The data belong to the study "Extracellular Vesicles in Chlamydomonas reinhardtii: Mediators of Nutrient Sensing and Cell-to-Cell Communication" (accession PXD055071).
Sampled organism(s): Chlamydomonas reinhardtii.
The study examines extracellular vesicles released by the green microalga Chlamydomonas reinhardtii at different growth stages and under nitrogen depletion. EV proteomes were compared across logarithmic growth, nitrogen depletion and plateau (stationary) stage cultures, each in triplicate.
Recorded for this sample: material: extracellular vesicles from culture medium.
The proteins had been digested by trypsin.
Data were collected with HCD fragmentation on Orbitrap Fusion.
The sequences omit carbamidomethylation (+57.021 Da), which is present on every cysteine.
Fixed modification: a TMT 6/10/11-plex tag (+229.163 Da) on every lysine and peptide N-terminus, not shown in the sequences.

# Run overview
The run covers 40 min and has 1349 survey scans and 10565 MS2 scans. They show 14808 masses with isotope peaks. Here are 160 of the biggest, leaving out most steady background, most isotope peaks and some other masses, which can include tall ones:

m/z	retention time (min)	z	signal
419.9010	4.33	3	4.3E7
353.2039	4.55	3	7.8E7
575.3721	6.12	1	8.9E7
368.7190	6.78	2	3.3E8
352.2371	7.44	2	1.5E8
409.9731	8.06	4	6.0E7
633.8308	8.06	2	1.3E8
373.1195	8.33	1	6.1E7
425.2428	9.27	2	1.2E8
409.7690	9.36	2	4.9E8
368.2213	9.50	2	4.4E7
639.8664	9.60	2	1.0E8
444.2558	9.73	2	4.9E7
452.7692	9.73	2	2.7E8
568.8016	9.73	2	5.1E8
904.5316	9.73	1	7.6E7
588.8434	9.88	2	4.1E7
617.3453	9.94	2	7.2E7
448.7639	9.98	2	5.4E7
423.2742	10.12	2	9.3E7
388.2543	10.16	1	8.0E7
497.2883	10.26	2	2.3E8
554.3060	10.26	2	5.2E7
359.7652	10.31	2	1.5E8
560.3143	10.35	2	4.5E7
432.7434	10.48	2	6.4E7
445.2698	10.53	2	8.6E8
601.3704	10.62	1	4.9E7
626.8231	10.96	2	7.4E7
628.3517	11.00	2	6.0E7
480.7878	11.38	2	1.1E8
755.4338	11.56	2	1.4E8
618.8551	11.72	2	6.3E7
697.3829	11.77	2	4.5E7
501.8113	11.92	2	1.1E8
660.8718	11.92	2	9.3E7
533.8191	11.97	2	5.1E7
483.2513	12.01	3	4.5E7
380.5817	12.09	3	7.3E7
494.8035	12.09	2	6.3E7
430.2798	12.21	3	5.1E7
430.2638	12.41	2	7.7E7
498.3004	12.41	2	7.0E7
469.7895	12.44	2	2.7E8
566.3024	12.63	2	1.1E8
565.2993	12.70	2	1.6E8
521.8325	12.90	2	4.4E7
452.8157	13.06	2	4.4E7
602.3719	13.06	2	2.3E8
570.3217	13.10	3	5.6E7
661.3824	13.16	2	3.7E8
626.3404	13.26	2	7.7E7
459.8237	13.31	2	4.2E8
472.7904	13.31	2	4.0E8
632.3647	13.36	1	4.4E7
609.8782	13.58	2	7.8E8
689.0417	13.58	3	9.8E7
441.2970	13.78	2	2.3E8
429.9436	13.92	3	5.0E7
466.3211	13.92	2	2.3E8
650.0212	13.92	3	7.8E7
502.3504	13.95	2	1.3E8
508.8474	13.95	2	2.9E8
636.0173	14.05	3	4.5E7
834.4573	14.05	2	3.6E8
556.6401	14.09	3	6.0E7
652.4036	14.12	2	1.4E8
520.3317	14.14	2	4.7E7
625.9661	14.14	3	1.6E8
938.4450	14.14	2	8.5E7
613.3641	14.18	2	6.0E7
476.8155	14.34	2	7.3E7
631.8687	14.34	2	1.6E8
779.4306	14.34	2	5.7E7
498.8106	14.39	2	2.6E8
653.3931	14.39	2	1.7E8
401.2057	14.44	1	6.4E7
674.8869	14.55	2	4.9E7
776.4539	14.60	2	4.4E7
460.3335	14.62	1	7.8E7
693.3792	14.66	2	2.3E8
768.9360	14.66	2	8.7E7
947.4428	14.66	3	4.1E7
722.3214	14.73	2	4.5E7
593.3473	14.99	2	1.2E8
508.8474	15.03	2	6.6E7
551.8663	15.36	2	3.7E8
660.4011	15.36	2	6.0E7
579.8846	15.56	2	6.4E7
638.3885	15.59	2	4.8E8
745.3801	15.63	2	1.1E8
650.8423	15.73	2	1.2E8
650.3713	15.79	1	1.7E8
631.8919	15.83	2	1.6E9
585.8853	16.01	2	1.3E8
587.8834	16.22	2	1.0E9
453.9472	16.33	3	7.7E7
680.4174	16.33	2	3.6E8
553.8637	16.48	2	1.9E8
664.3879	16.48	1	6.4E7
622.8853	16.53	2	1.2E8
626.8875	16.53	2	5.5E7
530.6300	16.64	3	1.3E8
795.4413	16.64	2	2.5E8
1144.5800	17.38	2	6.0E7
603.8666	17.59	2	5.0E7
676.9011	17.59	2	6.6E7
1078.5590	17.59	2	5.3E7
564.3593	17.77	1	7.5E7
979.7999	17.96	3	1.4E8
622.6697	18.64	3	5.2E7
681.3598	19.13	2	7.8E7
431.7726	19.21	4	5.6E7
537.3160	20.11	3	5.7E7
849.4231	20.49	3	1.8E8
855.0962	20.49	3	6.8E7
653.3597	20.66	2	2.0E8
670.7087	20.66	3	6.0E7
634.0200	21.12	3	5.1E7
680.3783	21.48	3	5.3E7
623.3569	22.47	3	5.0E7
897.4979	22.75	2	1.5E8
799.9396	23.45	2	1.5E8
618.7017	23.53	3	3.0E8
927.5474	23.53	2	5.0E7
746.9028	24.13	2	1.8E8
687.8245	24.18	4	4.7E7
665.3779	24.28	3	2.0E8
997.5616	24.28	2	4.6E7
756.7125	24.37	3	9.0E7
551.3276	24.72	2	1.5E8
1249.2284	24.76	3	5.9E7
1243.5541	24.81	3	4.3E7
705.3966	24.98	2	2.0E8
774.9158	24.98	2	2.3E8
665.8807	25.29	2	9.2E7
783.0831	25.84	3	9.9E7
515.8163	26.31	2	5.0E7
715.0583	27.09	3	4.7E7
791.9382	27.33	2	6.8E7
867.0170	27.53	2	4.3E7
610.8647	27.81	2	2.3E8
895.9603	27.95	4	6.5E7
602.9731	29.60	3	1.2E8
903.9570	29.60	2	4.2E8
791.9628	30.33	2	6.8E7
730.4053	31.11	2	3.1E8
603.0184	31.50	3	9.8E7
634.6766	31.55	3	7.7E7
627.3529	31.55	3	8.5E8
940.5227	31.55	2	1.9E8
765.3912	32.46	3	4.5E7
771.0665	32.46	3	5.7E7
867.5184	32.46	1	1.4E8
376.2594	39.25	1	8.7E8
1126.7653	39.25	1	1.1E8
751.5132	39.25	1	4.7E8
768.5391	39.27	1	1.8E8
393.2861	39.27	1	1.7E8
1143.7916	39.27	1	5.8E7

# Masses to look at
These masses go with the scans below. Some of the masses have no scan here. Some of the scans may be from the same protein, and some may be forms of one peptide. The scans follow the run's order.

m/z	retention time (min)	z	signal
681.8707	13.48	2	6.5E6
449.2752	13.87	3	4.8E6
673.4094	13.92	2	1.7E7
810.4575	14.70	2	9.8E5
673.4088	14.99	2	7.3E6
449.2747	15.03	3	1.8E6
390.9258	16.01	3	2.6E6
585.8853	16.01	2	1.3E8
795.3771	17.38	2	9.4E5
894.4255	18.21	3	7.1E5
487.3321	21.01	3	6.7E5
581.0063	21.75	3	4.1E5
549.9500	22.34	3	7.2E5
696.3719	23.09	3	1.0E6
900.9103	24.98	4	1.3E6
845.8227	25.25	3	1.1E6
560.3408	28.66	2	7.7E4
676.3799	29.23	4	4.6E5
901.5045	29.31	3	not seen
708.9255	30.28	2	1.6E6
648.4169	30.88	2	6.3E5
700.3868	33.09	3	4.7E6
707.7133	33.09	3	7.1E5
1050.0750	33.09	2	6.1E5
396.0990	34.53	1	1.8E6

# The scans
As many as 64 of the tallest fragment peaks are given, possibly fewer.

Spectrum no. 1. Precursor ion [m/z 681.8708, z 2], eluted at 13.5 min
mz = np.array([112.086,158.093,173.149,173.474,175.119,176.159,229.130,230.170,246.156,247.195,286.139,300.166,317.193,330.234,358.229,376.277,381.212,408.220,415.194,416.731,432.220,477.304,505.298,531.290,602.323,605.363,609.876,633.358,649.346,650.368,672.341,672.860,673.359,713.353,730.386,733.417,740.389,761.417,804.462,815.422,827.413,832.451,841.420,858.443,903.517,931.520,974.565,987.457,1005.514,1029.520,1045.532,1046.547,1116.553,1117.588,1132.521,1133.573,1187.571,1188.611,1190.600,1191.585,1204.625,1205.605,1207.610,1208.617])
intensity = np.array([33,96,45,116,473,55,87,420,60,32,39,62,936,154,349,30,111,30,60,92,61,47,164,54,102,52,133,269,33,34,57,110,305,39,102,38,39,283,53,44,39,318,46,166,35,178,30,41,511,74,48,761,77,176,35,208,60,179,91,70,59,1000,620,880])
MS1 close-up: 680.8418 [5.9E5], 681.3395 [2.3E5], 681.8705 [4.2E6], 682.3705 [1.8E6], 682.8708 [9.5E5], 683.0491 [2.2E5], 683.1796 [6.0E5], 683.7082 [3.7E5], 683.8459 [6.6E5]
Candidate peptides:
1) QFQQAVDAAR | almost certain
From: Clathrin heavy chain (CHLRE_02g101400v5, A0A2K3E2B8)
Interpreted peaks: y3+ at 317.193 | b7+ at 1046.547 | y9+ at 1005.514 | y1+ at 175.119 | tag ion at 230.170 | b1+ at 358.229 | b5+ at 832.451 | prec-NH3++ at 673.359 | b4+ at 761.417 | b3+ at 633.358 | b9+ at 1188.611 | b6+ at 931.520 | b8+ at 1117.588 | y8+ at 858.443 | b2+ at 505.298 | a1+ at 330.234 | prec-H2O++ at 672.860 | y6+ at 602.323 | y7+ at 730.386 | y1-NH3+ at 158.093 | y2-NH3+ at 229.130 | b7-NH3+ at 1029.520 | y3-NH3+ at 300.166 | y4+ at 432.220 | y4-NH3+ at 415.194 | y2+ at 246.156 | y5+ at 531.290 | a5+ at 804.462 | a3+ at 605.363 | a2+ at 477.304 | y8-NH3+ at 841.420 | b5-NH3+ at 815.422 | y7-NH3+ at 713.353 | int. AVD at 286.139 | a4+ at 733.417 | Imm-R-NH3 at 112.086

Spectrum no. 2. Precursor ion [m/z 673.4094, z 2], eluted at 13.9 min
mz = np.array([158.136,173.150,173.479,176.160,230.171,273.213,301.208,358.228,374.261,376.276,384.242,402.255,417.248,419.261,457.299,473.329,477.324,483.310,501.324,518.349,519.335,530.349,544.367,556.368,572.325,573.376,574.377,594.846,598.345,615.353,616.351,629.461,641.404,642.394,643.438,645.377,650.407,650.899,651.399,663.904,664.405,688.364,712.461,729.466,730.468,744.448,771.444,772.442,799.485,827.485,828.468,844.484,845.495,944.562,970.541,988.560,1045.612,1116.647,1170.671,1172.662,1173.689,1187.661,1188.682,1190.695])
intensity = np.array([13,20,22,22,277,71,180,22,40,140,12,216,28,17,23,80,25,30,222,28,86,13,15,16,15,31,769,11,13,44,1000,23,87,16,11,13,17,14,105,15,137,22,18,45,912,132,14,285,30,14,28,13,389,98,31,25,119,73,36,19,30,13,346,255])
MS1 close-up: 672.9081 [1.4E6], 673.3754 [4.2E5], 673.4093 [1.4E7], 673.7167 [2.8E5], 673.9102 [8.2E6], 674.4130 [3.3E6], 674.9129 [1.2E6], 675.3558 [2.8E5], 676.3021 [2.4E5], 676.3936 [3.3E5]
Candidate peptides:
1) ATVN[Deamidated]GVPTK | almost certain
From: Pherophorin domain-containing protein (CHLRE_06g299150v5, A0A2K3DQU3)
Interpreted peaks: b4+ at 616.351 | y5+ at 730.468 | y3+ at 574.377 | y6+ at 845.495 | b6+ at 772.442 | tag ion at 230.171 | b3+ at 501.324 | b2+ at 402.255 | b1+ at 301.208 | y1+ at 376.276 | prec-H2O++ at 664.405 | a6+ at 744.448 | y8+ at 1045.612 | y7+ at 944.562 | a3+ at 473.329 | a1+ at 273.213 | a2+ at 374.261 | b8+ at 970.541 | b3-H2O+ at 483.310 | y6-NH3+ at 828.468 | y2+ at 477.324 | y5-H2O+ at 712.461 | y3-H2O+ at 556.368 | y6-H2O+ at 827.485 | b4-H2O+ at 598.345 | b2-H2O+ at 384.242

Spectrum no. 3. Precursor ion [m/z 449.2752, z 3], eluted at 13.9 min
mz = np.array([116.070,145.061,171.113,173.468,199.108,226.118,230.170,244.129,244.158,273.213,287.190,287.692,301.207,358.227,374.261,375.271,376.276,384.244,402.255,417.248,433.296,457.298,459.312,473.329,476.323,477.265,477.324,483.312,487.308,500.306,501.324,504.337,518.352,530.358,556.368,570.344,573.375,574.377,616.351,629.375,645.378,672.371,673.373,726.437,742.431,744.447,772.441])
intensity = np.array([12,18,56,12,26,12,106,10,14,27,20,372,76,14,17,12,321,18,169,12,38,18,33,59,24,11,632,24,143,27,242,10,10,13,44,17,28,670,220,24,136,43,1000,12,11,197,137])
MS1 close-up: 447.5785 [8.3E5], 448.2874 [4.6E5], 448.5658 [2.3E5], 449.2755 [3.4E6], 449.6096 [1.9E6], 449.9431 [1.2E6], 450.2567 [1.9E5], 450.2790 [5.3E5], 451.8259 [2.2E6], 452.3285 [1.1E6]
Same neutral mass as scan 2, in a different charge state and at about the same time. The peaks in common include that scan's b1+, b2+, b3+, b4+, b6+, y1+, y2+ and y3+.
Candidate peptides:
1) ATVN[Deamidated]GVPTK | almost certain
From: Pherophorin domain-containing protein (CHLRE_06g299150v5, A0A2K3DQU3)
Interpreted peaks: b5+ at 673.373 | y3+ at 574.377 | y2+ at 477.324 | y3++ at 287.692 | y1+ at 376.276 | b3+ at 501.324 | b4+ at 616.351 | a6+ at 744.447 | b2+ at 402.255 | b6+ at 772.441 | a5+ at 645.378 | tag ion at 230.170 | b1+ at 301.207 | a3+ at 473.329 | int. PT-CO at 171.113 | y3-H2O+ at 556.368 | y2-H2O+ at 459.312 | a1+ at 273.213 | int. PT at 199.108 | b3-H2O+ at 483.312 | b2-H2O+ at 384.244 | a2+ at 374.261

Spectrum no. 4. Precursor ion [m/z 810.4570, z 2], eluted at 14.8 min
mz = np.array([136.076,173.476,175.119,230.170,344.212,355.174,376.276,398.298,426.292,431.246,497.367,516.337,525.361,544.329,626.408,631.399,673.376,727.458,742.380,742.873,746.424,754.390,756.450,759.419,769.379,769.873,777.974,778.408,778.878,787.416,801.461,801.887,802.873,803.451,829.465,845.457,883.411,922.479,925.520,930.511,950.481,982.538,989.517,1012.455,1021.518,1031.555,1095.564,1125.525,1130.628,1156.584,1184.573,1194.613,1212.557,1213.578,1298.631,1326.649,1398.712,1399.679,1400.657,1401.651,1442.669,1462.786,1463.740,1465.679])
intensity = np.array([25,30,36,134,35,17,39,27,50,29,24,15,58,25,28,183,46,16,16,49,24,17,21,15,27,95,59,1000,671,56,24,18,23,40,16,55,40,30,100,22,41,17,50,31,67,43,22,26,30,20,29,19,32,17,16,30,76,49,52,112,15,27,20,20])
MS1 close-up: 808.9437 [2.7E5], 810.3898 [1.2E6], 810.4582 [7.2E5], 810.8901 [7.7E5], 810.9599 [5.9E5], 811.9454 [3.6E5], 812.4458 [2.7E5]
Candidate peptides:
1) PVVTTM[Oxidation]DGPTK | more likely than not
From: Pherophorin-C1 protein (Q3HTK6), if the peptide is right
Interpreted peaks: y4+ at 631.399 | tag ion at 230.170 | b7-CH4SO+ at 925.520 | b3+ at 525.361 | b7+ at 989.517 | b2+ at 426.292 | y8-CH4SO+ at 1031.555 | y1+ at 376.276 | y9-CH4SO+ at 1130.628 | b4+ at 626.408 | a2+ at 398.298 | prec-H2O++ at 801.461 | a3+ at 497.367 | y5+ at 746.424 | y7-CH4SO+ at 930.511 | y8+ at 1095.564 | y9+ at 1194.613 | b8-CH4SO+ at 982.538 | y6-CH4SO+ at 829.465 | b5+ at 727.458

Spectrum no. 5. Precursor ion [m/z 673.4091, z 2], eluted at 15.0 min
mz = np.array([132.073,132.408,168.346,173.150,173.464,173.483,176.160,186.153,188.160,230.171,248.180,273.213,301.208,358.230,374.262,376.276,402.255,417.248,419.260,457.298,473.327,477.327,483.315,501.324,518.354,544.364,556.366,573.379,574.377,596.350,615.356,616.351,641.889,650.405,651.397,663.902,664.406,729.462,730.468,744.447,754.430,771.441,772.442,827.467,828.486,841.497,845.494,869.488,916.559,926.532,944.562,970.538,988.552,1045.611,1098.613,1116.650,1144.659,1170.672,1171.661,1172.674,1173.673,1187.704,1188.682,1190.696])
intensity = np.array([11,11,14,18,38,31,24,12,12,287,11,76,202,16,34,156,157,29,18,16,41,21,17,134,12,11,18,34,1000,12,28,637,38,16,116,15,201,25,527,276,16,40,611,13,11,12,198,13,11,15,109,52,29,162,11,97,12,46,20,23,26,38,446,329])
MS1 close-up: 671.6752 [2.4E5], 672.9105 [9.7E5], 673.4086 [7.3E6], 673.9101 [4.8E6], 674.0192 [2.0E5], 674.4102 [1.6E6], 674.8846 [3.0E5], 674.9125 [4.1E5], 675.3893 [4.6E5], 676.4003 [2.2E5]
Same neutral mass as scan 3, at another charge. Shared peaks include scan 3's b1+, b2+, b3+, b4+, b6+, y1+, y2+ and y3+.
Candidate peptides:
1) ATVN[Deamidated]GVPTK | almost certain
From: Pherophorin domain-containing protein (CHLRE_06g299150v5, A0A2K3DQU3)
Interpreted peaks: y3+ at 574.377 | b4+ at 616.351 | b6+ at 772.442 | y5+ at 730.468 | tag ion at 230.171 | a6+ at 744.447 | b1+ at 301.208 | prec-H2O++ at 664.406 | y6+ at 845.494 | y8+ at 1045.611 | b2+ at 402.255 | y1+ at 376.276 | b3+ at 501.324 | y7+ at 944.562 | a1+ at 273.213 | b8+ at 970.538 | a3+ at 473.327 | a2+ at 374.262 | y2+ at 477.327 | y3-H2O+ at 556.366 | b3-H2O+ at 483.315 | b6-H2O+ at 754.430 | b7+ at 869.488 | a7+ at 841.497

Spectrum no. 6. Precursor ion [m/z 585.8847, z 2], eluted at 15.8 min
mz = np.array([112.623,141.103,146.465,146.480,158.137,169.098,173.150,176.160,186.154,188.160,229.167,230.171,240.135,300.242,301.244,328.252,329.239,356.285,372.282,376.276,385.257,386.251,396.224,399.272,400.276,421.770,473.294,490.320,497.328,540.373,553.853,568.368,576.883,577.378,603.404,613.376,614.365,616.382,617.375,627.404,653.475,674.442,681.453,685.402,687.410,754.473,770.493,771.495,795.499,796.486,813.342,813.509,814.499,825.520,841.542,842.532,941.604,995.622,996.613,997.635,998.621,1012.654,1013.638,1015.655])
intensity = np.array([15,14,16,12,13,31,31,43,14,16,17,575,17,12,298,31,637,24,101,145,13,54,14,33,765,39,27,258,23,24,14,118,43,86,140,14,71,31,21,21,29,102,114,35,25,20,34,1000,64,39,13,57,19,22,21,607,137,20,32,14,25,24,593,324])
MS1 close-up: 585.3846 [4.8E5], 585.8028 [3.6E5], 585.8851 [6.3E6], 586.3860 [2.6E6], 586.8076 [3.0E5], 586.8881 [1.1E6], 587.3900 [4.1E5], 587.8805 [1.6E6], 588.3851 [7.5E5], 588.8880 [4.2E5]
Candidate peptides:
1) VAPAINK | highly likely
From: Pherophorin-C1 protein (Q3HTK6)
Interpreted peaks: y5+ at 771.495 | b2+ at 400.276 | b1+ at 329.239 | y6+ at 842.532 | tag ion at 230.171 | a1+ at 301.244 | y2+ at 490.320 | y1+ at 376.276 | y3+ at 603.404 | b4+ at 568.368 | b5+ at 681.453 | y4+ at 674.442 | a2+ at 372.282 | prec-NH3++ at 577.378 | b6+ at 795.499 | y5++ at 386.251 | prec-H2O++ at 576.883 | y6++ at 421.770 | int. AP at 169.098 | y2-NH3+ at 473.294 | a4+ at 540.373 | b3+ at 497.328 | y5-NH3+ at 754.473 | int. APA at 240.135 | int. PAIN at 396.224 | int. AP-CO at 141.103

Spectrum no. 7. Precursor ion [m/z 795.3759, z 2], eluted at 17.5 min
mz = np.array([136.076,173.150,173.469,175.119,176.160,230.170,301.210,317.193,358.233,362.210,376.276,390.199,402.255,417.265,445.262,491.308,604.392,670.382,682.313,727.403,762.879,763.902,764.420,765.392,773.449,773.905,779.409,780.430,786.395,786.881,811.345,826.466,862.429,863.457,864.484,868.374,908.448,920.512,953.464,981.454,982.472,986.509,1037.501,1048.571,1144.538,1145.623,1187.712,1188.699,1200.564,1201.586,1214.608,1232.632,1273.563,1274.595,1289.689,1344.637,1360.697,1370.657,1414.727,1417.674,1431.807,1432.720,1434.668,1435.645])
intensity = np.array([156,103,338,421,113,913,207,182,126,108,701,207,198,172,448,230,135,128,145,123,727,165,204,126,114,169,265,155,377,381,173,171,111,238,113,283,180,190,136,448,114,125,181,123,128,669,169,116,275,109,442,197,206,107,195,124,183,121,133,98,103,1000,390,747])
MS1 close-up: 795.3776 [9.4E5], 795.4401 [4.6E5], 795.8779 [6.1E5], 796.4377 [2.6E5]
Candidate peptides:
1) CYEEGLYEAAR | almost certain
From: Clathrin heavy chain (CHLRE_02g101400v5, A0A2K3E2B8)
Interpreted peaks: tag ion at 230.170 | b6+ at 981.454 | y1+ at 175.119 | b5+ at 868.374 | y10+ at 1200.564 | y7+ at 779.409 | b1+ at 390.199 | b8+ at 1273.563 | y3+ at 317.193 | y9+ at 1037.501 | y8+ at 908.448 | b4+ at 811.345 | Imm-Y at 136.076 | b3+ at 682.313 | a6+ at 953.464 | b7+ at 1144.538 | a1+ at 362.210

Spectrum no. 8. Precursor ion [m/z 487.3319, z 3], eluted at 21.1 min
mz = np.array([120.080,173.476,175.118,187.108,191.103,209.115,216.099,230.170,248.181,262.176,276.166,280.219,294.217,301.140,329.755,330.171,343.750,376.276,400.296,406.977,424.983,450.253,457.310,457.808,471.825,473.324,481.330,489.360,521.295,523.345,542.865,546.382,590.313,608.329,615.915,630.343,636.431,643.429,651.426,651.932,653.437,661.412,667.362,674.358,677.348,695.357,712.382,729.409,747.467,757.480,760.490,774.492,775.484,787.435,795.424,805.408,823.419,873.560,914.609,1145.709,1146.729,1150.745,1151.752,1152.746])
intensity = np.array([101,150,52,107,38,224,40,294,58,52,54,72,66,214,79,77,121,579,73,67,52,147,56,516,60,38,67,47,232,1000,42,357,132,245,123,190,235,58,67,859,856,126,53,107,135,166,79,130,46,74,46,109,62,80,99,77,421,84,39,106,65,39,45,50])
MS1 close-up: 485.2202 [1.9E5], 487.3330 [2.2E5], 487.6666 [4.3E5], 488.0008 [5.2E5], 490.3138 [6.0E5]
Candidate peptides:
1) KVLN[Deamidated]GLK | almost certain
From: Large ribosomal subunit protein eL14 domain-containing protein (CHLRE_17g701200v5, A8IQE3)
Interpreted peaks: y1+ at 376.276 | b4++ at 457.808 | y3+ at 546.382 | tag ion at 230.170 | y4+ at 661.412 | b2++ at 343.750 | y5+ at 774.492 | y6+ at 873.560 | b3++ at 400.296 | prec-H2O+++ at 481.330 | b1++ at 294.217 | y2+ at 489.360 | b6++ at 542.865 | b4+ at 914.609

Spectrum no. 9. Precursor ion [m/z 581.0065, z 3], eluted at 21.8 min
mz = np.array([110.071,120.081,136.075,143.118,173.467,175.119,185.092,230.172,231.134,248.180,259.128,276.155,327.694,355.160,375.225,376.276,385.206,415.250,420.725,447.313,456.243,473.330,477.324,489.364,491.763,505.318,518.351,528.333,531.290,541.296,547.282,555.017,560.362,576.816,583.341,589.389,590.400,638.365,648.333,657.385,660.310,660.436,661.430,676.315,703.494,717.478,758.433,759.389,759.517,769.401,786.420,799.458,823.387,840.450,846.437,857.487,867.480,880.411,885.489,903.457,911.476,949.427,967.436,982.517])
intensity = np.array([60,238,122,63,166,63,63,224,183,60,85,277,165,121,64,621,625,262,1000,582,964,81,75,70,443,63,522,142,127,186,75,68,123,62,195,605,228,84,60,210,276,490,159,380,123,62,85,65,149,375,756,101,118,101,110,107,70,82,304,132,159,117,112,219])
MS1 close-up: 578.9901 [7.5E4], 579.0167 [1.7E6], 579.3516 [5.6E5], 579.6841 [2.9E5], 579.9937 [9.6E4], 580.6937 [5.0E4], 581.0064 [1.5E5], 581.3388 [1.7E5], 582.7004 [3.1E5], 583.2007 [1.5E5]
Candidate peptides:
1) GGAPAADAAAVAAAAK | almost certain
From: Uncharacterized protein (CHLRE_08g366150v5, A0A2K3DGW4)
Interpreted peaks: y1+ at 376.276 | y4+ at 589.389 | y2+ at 447.313 | y3+ at 518.351 | b7+ at 769.401 | b3+ at 415.250 | tag ion at 230.172 | b10+ at 982.517 | b5+ at 583.341 | b9+ at 911.476 | int. PAAD at 355.160 | b8+ at 840.450

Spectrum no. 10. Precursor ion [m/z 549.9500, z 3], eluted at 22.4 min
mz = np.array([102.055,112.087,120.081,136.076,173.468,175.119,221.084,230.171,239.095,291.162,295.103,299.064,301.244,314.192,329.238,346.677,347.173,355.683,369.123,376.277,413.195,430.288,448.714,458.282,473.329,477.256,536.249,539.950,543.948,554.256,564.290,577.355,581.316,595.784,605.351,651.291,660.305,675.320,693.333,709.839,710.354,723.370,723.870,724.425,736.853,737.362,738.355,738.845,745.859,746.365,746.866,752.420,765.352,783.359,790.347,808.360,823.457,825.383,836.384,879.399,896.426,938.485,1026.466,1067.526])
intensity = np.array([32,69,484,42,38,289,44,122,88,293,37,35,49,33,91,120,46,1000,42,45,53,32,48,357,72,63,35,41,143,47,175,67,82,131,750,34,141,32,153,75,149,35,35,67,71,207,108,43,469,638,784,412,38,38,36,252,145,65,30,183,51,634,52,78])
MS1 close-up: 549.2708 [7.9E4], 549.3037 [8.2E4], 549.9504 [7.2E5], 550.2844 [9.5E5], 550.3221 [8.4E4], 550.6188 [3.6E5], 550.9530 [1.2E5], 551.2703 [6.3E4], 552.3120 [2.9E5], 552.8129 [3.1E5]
Candidate peptides:
1) VEFFADESYRR | almost certain
From: Pherophorin domain-containing protein (CHLRE_06g299150v5, A0A2K3DQU3)
Interpreted peaks: y5++ at 355.683 | b3+ at 605.351 | b6+ at 938.485 | Imm-F at 120.081 | b4+ at 752.420 | b2+ at 458.282 | y4++ at 291.162 | y1+ at 175.119 | y6-NH3+ at 808.360 | b10++ at 737.362 | y7-NH3+ at 879.399 | y4-NH3+ at 564.290 | y5-NH3+ at 693.333 | y5+ at 710.354 | b5+ at 823.457 | prec-H2O+++ at 543.948 | y10++ at 660.305 | y9++ at 595.784 | tag ion at 230.171 | y5-H2O++ at 346.677 | b1+ at 329.238 | y4+ at 581.316 | b7+ at 1067.526 | Imm-R-NH3 at 112.087 | a4+ at 724.425 | a3+ at 577.355 | y6+ at 825.383 | y3-NH3+ at 477.256 | y6++ at 413.195 | y8-NH3+ at 1026.466 | y7+ at 896.426 | a1+ at 301.244 | y7++ at 448.714 | y5-NH3++ at 347.173 | Imm-Y at 136.076 | int. ESYR at 536.249 | y2-NH3+ at 314.192 | a2+ at 430.288 | Imm-E at 102.055

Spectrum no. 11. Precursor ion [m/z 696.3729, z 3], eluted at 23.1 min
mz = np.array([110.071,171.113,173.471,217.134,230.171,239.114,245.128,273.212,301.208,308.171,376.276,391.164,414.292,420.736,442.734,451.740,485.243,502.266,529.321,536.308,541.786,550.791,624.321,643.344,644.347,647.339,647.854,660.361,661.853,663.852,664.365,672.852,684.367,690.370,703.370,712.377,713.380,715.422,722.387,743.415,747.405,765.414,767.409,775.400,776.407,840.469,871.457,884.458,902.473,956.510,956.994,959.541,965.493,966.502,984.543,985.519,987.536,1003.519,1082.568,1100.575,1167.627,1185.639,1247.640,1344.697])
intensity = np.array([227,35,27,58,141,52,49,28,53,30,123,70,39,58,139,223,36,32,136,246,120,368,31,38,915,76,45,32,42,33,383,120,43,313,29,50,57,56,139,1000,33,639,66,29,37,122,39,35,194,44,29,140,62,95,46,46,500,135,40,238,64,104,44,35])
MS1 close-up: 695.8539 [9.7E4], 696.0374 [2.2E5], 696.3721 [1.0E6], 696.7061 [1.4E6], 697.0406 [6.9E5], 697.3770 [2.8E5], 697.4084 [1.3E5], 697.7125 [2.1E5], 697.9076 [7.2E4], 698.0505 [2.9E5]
Candidate peptides:
1) ALDDVPFPTHTQCK | almost certain
From: Pherophorin domain-containing protein (CHLRE_06g299150v5, A0A2K3DQU3)
Interpreted peaks: b5+ at 743.415 | b4+ at 644.347 | y4+ at 765.414 | b7+ at 987.536 | y3+ at 664.365 | y7++ at 550.791 | prec-H2O+++ at 690.370 | y2+ at 536.308 | y7+ at 1100.575 | Imm-H at 110.071 | y5++ at 451.740 | y5+ at 902.473 | tag ion at 230.171 | a7+ at 959.541 | y5-H2O++ at 442.734 | y10++ at 722.387 | b3+ at 529.321 | y6+ at 1003.519 | y1+ at 376.276 | b6+ at 840.469 | y7-H2O++ at 541.786 | y9++ at 672.852 | b9+ at 1185.639 | y3-NH3+ at 647.339 | b9-H2O+ at 1167.627 | int. PF-CO at 217.134 | y10-H2O++ at 713.380 | a5+ at 715.422 | b1+ at 301.208 | int. TH at 239.114 | b11++ at 712.377 | int. PF at 245.128 | y6-H2O+ at 985.519 | y8+ at 1247.640 | b10++ at 661.853 | y7-H2O+ at 1082.568 | b2+ at 414.292 | b12++ at 776.407 | y9+ at 1344.697 | y5-H2O+ at 884.458 | y9-H2O++ at 663.852 | y4-H2O+ at 747.405 | y6++ at 502.266 | y8++ at 624.321 | b11-H2O++ at 703.370 | a1+ at 273.212

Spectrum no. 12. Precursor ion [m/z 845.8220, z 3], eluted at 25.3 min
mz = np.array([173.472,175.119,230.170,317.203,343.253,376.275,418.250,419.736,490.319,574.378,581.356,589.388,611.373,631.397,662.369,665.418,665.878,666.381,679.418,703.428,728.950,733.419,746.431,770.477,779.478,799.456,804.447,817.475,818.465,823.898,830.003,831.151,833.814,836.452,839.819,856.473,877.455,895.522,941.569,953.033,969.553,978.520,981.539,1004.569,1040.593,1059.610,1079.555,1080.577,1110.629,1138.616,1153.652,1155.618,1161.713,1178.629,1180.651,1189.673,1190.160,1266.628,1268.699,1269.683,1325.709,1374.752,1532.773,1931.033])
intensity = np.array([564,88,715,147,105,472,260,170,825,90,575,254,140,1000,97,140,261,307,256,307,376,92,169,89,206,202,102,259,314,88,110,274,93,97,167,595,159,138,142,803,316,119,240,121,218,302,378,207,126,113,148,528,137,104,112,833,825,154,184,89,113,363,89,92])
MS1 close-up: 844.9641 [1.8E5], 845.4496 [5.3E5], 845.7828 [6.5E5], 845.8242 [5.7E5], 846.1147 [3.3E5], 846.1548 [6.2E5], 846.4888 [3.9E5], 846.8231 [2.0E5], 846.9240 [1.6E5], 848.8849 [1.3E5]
Candidate peptides:
1) STPFAAKPVVTTMDGPTK | almost certain
From: Pherophorin-C1 protein (Q3HTK6)
Interpreted peaks: y4+ at 631.397 | b14++ at 953.033 | tag ion at 230.170 | b7++ at 581.356 | y1+ at 376.275 | y8+ at 1079.555 | b10++ at 728.950 | y11+ at 1374.752 | y16++ at 1059.610 | b2+ at 418.250 | b9++ at 679.418 | b15++ at 981.539 | b17++ at 1080.577 | b11++ at 779.478 | y5+ at 746.431 | prec-H2O+++ at 839.819 | y6+ at 877.455 | b1+ at 317.203 | b13++ at 895.522 | b7+ at 1161.713 | y7+ at 978.520 | b12++ at 830.003 | y9+ at 1178.629 | b6+ at 804.447 | b4+ at 662.369 | b5+ at 733.419 | y3+ at 574.378 | b11-H2O++ at 770.477

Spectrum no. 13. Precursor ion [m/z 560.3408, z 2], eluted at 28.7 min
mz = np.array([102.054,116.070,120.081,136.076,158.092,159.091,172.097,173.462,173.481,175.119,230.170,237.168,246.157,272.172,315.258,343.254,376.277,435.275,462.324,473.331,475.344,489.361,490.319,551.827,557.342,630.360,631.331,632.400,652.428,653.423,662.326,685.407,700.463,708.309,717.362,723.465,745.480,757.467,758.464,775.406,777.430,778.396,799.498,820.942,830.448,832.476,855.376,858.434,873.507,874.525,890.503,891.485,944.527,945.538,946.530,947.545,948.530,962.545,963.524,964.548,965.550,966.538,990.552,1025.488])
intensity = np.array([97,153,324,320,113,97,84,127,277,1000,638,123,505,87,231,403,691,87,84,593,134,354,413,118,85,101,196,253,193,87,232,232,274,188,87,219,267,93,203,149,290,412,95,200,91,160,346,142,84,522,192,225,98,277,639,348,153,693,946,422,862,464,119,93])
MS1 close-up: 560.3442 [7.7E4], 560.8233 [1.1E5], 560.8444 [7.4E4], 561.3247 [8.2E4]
Candidate peptides:
1) LFAALEAR | almost certain
From: tRNA/rRNA methyltransferase SpoU type domain-containing protein (CHLRE_07g352300v5, A0A2K3DLD9)
Interpreted peaks: y1+ at 175.119 | tag ion at 230.170 | b6+ at 874.525 | y2+ at 246.157 | b2+ at 490.319 | b1+ at 343.254 | Imm-F at 120.081 | y7+ at 777.430 | b5+ at 745.480 | b4+ at 632.400 | a1+ at 315.258 | prec-NH3++ at 551.827 | y1-NH3+ at 158.092 | y6+ at 630.360 | Imm-E at 102.054 | a2+ at 462.324

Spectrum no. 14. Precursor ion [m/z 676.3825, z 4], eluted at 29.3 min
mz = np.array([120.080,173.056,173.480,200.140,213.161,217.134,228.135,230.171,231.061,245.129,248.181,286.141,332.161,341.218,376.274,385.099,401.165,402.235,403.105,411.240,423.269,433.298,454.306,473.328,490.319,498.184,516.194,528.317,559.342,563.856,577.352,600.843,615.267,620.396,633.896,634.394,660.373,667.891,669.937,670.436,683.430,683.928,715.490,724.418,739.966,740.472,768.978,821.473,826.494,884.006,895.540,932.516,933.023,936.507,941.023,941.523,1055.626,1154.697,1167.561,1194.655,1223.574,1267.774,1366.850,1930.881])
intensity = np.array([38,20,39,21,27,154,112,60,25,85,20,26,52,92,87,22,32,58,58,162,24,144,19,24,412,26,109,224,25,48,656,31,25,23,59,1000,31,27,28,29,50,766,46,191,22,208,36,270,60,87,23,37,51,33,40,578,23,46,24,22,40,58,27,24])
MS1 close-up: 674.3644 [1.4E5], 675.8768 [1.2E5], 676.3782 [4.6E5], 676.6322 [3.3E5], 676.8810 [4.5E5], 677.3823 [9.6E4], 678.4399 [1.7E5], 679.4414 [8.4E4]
Candidate peptides:
1) KGAPGGEVLVLGDDDPFSGGK | almost certain
From: Uncharacterized protein (CHLRE_05g241900v5, A0A2K3DSJ4)
Interpreted peaks: b9++ at 634.394 | b10++ at 683.928 | y4+ at 577.352 | b15++ at 941.523 | y3+ at 490.319 | y6+ at 821.473 | b7++ at 528.317 | b11++ at 740.472 | y5+ at 724.418 | y6++ at 411.240 | int. PF-CO at 217.134 | y2+ at 433.298 | b14++ at 884.006 | y1+ at 376.274 | int. PF at 245.129 | tag ion at 230.171 | b13++ at 826.494 | y6-H2O++ at 402.235 | b9+ at 1267.774 | int. PFS at 332.161 | b15-H2O++ isotope at 933.023 | b8+ at 1154.697 | b3+ at 715.490 | y10+ at 1223.574 | Imm-F at 120.080 | b15-H2O++ at 932.516 | b12++ at 768.978 | y7+ at 936.507 | int. LGDD at 401.165 | int. VL at 213.161 | b10+ at 1366.850 | int. GEV at 286.141 | y4-H2O+ at 559.342 | int. DD at 231.061 | b7+ at 1055.626 | int. GD at 173.056

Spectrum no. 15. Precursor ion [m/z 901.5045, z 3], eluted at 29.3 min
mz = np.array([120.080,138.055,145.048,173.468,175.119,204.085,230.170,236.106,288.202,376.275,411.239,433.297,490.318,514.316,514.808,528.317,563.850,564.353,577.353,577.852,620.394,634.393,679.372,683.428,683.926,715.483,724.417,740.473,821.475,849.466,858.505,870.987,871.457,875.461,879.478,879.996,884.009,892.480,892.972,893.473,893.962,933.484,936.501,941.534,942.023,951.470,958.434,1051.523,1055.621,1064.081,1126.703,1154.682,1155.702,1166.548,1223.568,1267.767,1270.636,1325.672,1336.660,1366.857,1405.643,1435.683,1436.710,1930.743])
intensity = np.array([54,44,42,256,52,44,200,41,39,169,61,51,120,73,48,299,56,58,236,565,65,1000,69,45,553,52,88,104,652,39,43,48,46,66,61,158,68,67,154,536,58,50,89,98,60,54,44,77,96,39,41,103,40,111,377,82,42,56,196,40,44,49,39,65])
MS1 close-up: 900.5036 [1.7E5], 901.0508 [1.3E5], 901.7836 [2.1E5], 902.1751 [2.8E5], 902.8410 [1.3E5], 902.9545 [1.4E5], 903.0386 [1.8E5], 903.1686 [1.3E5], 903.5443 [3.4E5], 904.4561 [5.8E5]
Same neutral mass as scan 14, at another charge and at about the same time. The peaks in common include scan 14's y2+, y3+, y4+, y5+, y6+, y6++, y7+ and y10+.
Candidate peptides:
1) KGAPGGEVLVLGDDDPFSGGK | almost certain
From: Uncharacterized protein (CHLRE_05g241900v5, A0A2K3DSJ4)
Interpreted peaks: b9++ at 634.393 | y6+ at 821.475 | b8++ at 577.852 | b10++ at 683.926 | y10+ at 1223.568 | b7++ at 528.317 | y4+ at 577.353 | tag ion at 230.170 | y11+ at 1336.660 | y1+ at 376.275 | y3+ at 490.318 | y9+ at 1166.548 | b11++ at 740.473 | b8+ at 1154.682 | b15++ at 941.534 | b7+ at 1055.621 | y7+ at 936.501 | y5+ at 724.417 | b9+ at 1267.767 | y8+ at 1051.523 | b14++ at 884.009 | y6++ at 411.239 | Imm-F at 120.080 | b3+ at 715.483 | y2+ at 433.297 | a8+ at 1126.703 | b10+ at 1366.857

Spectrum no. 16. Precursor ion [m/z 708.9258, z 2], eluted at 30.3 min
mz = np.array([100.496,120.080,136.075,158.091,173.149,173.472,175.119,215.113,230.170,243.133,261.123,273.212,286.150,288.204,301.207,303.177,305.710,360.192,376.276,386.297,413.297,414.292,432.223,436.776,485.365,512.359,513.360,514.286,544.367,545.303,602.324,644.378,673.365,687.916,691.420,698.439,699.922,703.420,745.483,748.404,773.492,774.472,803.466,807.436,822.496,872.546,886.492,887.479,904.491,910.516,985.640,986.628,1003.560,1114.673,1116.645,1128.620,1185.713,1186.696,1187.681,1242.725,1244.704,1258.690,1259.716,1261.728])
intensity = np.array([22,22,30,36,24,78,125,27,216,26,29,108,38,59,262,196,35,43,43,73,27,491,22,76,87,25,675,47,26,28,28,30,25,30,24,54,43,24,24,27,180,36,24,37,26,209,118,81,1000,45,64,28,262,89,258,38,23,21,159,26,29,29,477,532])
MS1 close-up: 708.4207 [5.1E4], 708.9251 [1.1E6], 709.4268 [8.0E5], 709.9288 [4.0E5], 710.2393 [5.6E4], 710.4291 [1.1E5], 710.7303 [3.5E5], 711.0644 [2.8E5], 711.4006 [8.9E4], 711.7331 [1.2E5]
Candidate peptides:
1) ALVPYVLEAGR | almost certain
From: Pherophorin domain-containing protein (CHLRE_06g299150v5, A0A2K3DQU3)
Interpreted peaks: y8+ at 904.491 | b3+ at 513.360 | b2+ at 414.292 | b1+ at 301.207 | y9+ at 1003.560 | y10+ at 1116.645 | tag ion at 230.170 | b6+ at 872.546 | y3+ at 303.177 | y1+ at 175.119 | a1+ at 273.212 | b8+ at 1114.673 | a3+ at 485.365 | a2+ at 386.297 | b7+ at 985.640 | int. VPY at 360.192 | prec-H2O++ at 699.922 | y3-NH3+ at 286.150 | y7+ at 807.436 | y1-NH3+ at 158.091 | y6+ at 644.378 | Imm-Y at 136.075 | int. PY at 261.123 | y5+ at 545.303 | int. PYVLE at 602.324 | y2-NH3+ at 215.113 | b10+ at 1242.725 | int. LE at 243.133 | b9+ at 1185.713 | y4+ at 432.223

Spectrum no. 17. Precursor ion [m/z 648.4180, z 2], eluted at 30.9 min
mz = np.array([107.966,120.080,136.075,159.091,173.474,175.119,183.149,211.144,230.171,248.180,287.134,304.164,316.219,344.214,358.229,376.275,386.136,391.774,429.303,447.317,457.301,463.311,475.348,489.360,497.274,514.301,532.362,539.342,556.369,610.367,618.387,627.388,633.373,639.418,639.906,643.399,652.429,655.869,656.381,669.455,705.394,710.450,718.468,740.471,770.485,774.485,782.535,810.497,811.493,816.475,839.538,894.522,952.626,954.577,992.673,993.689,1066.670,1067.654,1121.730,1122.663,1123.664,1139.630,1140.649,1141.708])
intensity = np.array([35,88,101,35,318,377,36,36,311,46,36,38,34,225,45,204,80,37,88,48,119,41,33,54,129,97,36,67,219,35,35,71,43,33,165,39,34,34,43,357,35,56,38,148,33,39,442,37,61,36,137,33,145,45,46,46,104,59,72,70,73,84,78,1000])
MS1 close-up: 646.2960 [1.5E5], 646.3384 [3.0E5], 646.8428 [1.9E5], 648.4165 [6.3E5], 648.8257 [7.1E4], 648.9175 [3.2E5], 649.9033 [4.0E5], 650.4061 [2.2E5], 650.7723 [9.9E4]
Candidate peptides:
1) NLVLLPIER | almost certain
From: Guanylate cyclase domain-containing protein (CHLRE_06g300500v5, A0A2K3DQW9)
Interpreted peaks: b5+ at 782.535 | y1+ at 175.119 | b4+ at 669.455 | tag ion at 230.171 | b1+ at 344.214 | b3+ at 556.369 | prec-NH3++ at 639.906 | y6+ at 740.471 | y8+ at 952.626 | y7+ at 839.538 | y4-NH3+ at 497.274 | b2+ at 457.301 | y4+ at 514.301 | a2+ at 429.303 | b8+ at 1121.730 | y5+ at 627.388 | b3-NH3+ at 539.342 | b7+ at 992.673 | y2+ at 304.164 | int. LP-CO at 183.149 | y2-NH3+ at 287.134 | int. LP at 211.144 | y5-NH3+ at 610.367 | a1+ at 316.219 | b4-NH3+ at 652.429 | prec-H2O++ at 639.418

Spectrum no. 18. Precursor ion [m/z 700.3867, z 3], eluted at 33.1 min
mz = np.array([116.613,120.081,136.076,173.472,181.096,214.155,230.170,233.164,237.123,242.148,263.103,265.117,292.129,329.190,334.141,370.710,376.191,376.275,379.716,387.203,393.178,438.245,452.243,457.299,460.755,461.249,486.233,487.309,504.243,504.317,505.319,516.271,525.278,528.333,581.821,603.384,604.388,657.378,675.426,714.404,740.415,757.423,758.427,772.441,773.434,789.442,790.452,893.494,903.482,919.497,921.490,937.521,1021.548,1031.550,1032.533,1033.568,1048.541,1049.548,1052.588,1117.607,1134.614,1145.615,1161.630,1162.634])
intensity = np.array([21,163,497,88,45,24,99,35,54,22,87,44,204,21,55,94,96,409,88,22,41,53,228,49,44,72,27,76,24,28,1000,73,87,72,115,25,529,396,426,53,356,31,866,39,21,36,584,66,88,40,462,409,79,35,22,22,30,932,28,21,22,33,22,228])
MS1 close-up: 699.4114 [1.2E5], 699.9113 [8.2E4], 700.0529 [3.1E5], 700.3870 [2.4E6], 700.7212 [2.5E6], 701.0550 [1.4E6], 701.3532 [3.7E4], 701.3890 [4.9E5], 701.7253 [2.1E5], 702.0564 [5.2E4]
Candidate peptides:
1) LNAETYQLFDAVEK | almost certain
From: Uncharacterized protein (CHLRE_12g517150v5, A8J6A7)
Interpreted peaks: y2+ at 505.319 | b7+ at 1049.548 | b5+ at 758.427 | y5+ at 790.452 | y3+ at 604.388 | Imm-Y at 136.076 | b6+ at 921.490 | y4+ at 675.426 | y1+ at 376.275 | y6+ at 937.521 | b4+ at 657.378 | b5-H2O+ at 740.415 | b8+ at 1162.634 | int. YQ at 292.129 | Imm-F at 120.081 | tag ion at 230.170 | b6-H2O+ at 903.482 | int. FD at 263.103 | a7+ at 1021.548 | y2-H2O+ at 487.309 | b3+ at 528.333 | a6+ at 893.494 | int. FDA at 334.141 | int. TY-CO at 237.123 | b2+ at 457.299 | int. TY at 265.117 | y6-NH3++ at 460.755 | int. TYQ at 393.178 | y5-H2O+ at 772.441 | b8-NH3+ at 1145.615 | int. QLFD at 504.243 | int. QL-CO at 214.155 | int. QL at 242.148 | y8-NH3+ at 1161.630

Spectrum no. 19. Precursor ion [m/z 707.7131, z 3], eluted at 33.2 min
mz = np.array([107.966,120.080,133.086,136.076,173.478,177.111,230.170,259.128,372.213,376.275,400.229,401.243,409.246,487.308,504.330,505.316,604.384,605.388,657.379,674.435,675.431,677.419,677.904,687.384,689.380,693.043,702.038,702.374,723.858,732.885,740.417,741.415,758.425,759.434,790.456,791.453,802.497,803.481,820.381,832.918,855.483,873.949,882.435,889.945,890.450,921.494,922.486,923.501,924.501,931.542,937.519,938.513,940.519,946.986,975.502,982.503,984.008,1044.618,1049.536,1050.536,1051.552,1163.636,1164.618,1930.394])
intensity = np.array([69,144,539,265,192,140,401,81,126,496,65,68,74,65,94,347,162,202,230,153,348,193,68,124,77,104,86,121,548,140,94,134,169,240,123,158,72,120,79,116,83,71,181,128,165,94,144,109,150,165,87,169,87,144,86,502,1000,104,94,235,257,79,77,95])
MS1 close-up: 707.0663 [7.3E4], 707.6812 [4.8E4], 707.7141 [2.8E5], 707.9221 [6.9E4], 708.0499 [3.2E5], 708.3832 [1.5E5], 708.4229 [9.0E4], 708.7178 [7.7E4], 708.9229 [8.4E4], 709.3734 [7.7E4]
Candidate peptides: no reliable match

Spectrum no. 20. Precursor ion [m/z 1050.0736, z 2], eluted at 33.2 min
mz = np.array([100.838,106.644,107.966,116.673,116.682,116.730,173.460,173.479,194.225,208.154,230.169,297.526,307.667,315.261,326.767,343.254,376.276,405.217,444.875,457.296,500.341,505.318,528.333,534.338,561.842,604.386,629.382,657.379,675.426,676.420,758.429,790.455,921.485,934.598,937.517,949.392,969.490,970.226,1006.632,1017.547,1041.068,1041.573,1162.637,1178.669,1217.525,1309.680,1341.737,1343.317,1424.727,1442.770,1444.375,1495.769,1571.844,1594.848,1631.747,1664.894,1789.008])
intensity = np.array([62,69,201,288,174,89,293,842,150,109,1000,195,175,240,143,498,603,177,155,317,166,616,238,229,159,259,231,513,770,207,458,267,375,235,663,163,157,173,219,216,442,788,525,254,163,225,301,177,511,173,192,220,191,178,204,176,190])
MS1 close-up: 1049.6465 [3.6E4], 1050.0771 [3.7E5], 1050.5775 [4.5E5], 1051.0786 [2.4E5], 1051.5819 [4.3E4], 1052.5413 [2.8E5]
The same neutral mass as scan 18, at another charge and at about the same time. Shared peaks include that scan's b6+, b8+, y1+, y2+, y3+, y4+, y5+ and y6+.
Candidate peptides:
1) LNAETYQLFDAVEK | almost certain
From: Uncharacterized protein (CHLRE_12g517150v5, A8J6A7)
Interpreted peaks: tag ion at 230.169 | prec-NH3++ at 1041.573 | y4+ at 675.426 | y6+ at 937.517 | y2+ at 505.318 | y1+ at 376.276 | b8+ at 1162.637 | b4+ at 657.379 | b10+ at 1424.727 | b1+ at 343.254 | b5+ at 758.429 | prec-H2O++ at 1041.068 | b6+ at 921.485 | b2+ at 457.296 | y9+ at 1341.737 | y5+ at 790.455 | y3+ at 604.386 | y8+ at 1178.669 | a1+ at 315.261 | b3+ at 528.333 | a4+ at 629.382 | b9+ at 1309.680 | b11+ at 1495.769 | y11+ at 1571.844 | b12+ at 1594.848 | y10+ at 1442.770 | a3+ at 500.341

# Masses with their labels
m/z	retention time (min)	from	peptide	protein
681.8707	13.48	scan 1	QFQQAVDAAR	Clathrin heavy chain (A0A2K3E2B8)
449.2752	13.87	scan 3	ATVN[Deamidated]GVPTK	Pherophorin domain-containing protein (A0A2K3DQU3)
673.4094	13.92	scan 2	ATVN[Deamidated]GVPTK	Pherophorin domain-containing protein (A0A2K3DQU3)
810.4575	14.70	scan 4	PVVTTM[Oxidation]DGPTK (uncertain)	Pherophorin-C1 protein (Q3HTK6), if the peptide is right
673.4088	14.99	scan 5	ATVN[Deamidated]GVPTK	Pherophorin domain-containing protein (A0A2K3DQU3)
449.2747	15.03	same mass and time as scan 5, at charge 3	ATVN[Deamidated]GVPTK	Pherophorin domain-containing protein (A0A2K3DQU3)
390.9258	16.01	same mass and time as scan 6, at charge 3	VAPAINK	Pherophorin-C1 protein (Q3HTK6)
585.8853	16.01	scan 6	VAPAINK	Pherophorin-C1 protein (Q3HTK6)
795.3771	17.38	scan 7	CYEEGLYEAAR	Clathrin heavy chain (A0A2K3E2B8)
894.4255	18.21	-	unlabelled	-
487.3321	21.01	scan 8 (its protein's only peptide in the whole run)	KVLN[Deamidated]GLK	Large ribosomal subunit protein eL14 domain-containing protein (A8IQE3) (rests on one peptide)
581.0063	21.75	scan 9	GGAPAADAAAVAAAAK	Uncharacterized protein (A0A2K3DGW4)
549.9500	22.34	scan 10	VEFFADESYRR	Pherophorin domain-containing protein (A0A2K3DQU3)
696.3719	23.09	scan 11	ALDDVPFPTHTQCK	Pherophorin domain-containing protein (A0A2K3DQU3)
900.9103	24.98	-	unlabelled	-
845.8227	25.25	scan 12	STPFAAKPVVTTMDGPTK	Pherophorin-C1 protein (Q3HTK6)
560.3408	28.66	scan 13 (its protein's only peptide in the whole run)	LFAALEAR	tRNA/rRNA methyltransferase SpoU type domain-containing protein (A0A2K3DLD9) (rests on one peptide)
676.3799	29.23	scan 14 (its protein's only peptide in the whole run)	KGAPGGEVLVLGDDDPFSGGK	Uncharacterized protein (A0A2K3DSJ4) (rests on one peptide)
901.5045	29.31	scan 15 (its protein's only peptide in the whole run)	KGAPGGEVLVLGDDDPFSGGK	Uncharacterized protein (A0A2K3DSJ4) (rests on one peptide)
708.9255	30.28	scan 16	ALVPYVLEAGR	Pherophorin domain-containing protein (A0A2K3DQU3)
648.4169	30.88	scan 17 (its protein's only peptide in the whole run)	NLVLLPIER	Guanylate cyclase domain-containing protein (A0A2K3DQW9) (rests on one peptide)
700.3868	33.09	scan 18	LNAETYQLFDAVEK	Uncharacterized protein (A8J6A7)
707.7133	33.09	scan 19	unlabelled	-
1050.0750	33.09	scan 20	LNAETYQLFDAVEK	Uncharacterized protein (A8J6A7)
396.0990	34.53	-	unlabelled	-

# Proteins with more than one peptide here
- Scans 1 and 7: 2 peptides of Clathrin heavy chain (CHLRE_02g101400v5, A0A2K3E2B8). These scans cover residues 1216-1226 and 1247-1256 of its 1711 residues.
- Scans 2, 3, 5, 10, 11 and 16: 4 peptides of Pherophorin domain-containing protein (CHLRE_06g299150v5, A0A2K3DQU3). These scans cover residues 106-114, 404-417, 426-436 and 473-483 of its 572 residues.
- Scans 6 and 12: 2 peptides of Pherophorin-C1 protein (Q3HTK6). These scans cover residues 104-110 and 594-611 of its 738 residues. Scan 4 may belong here too.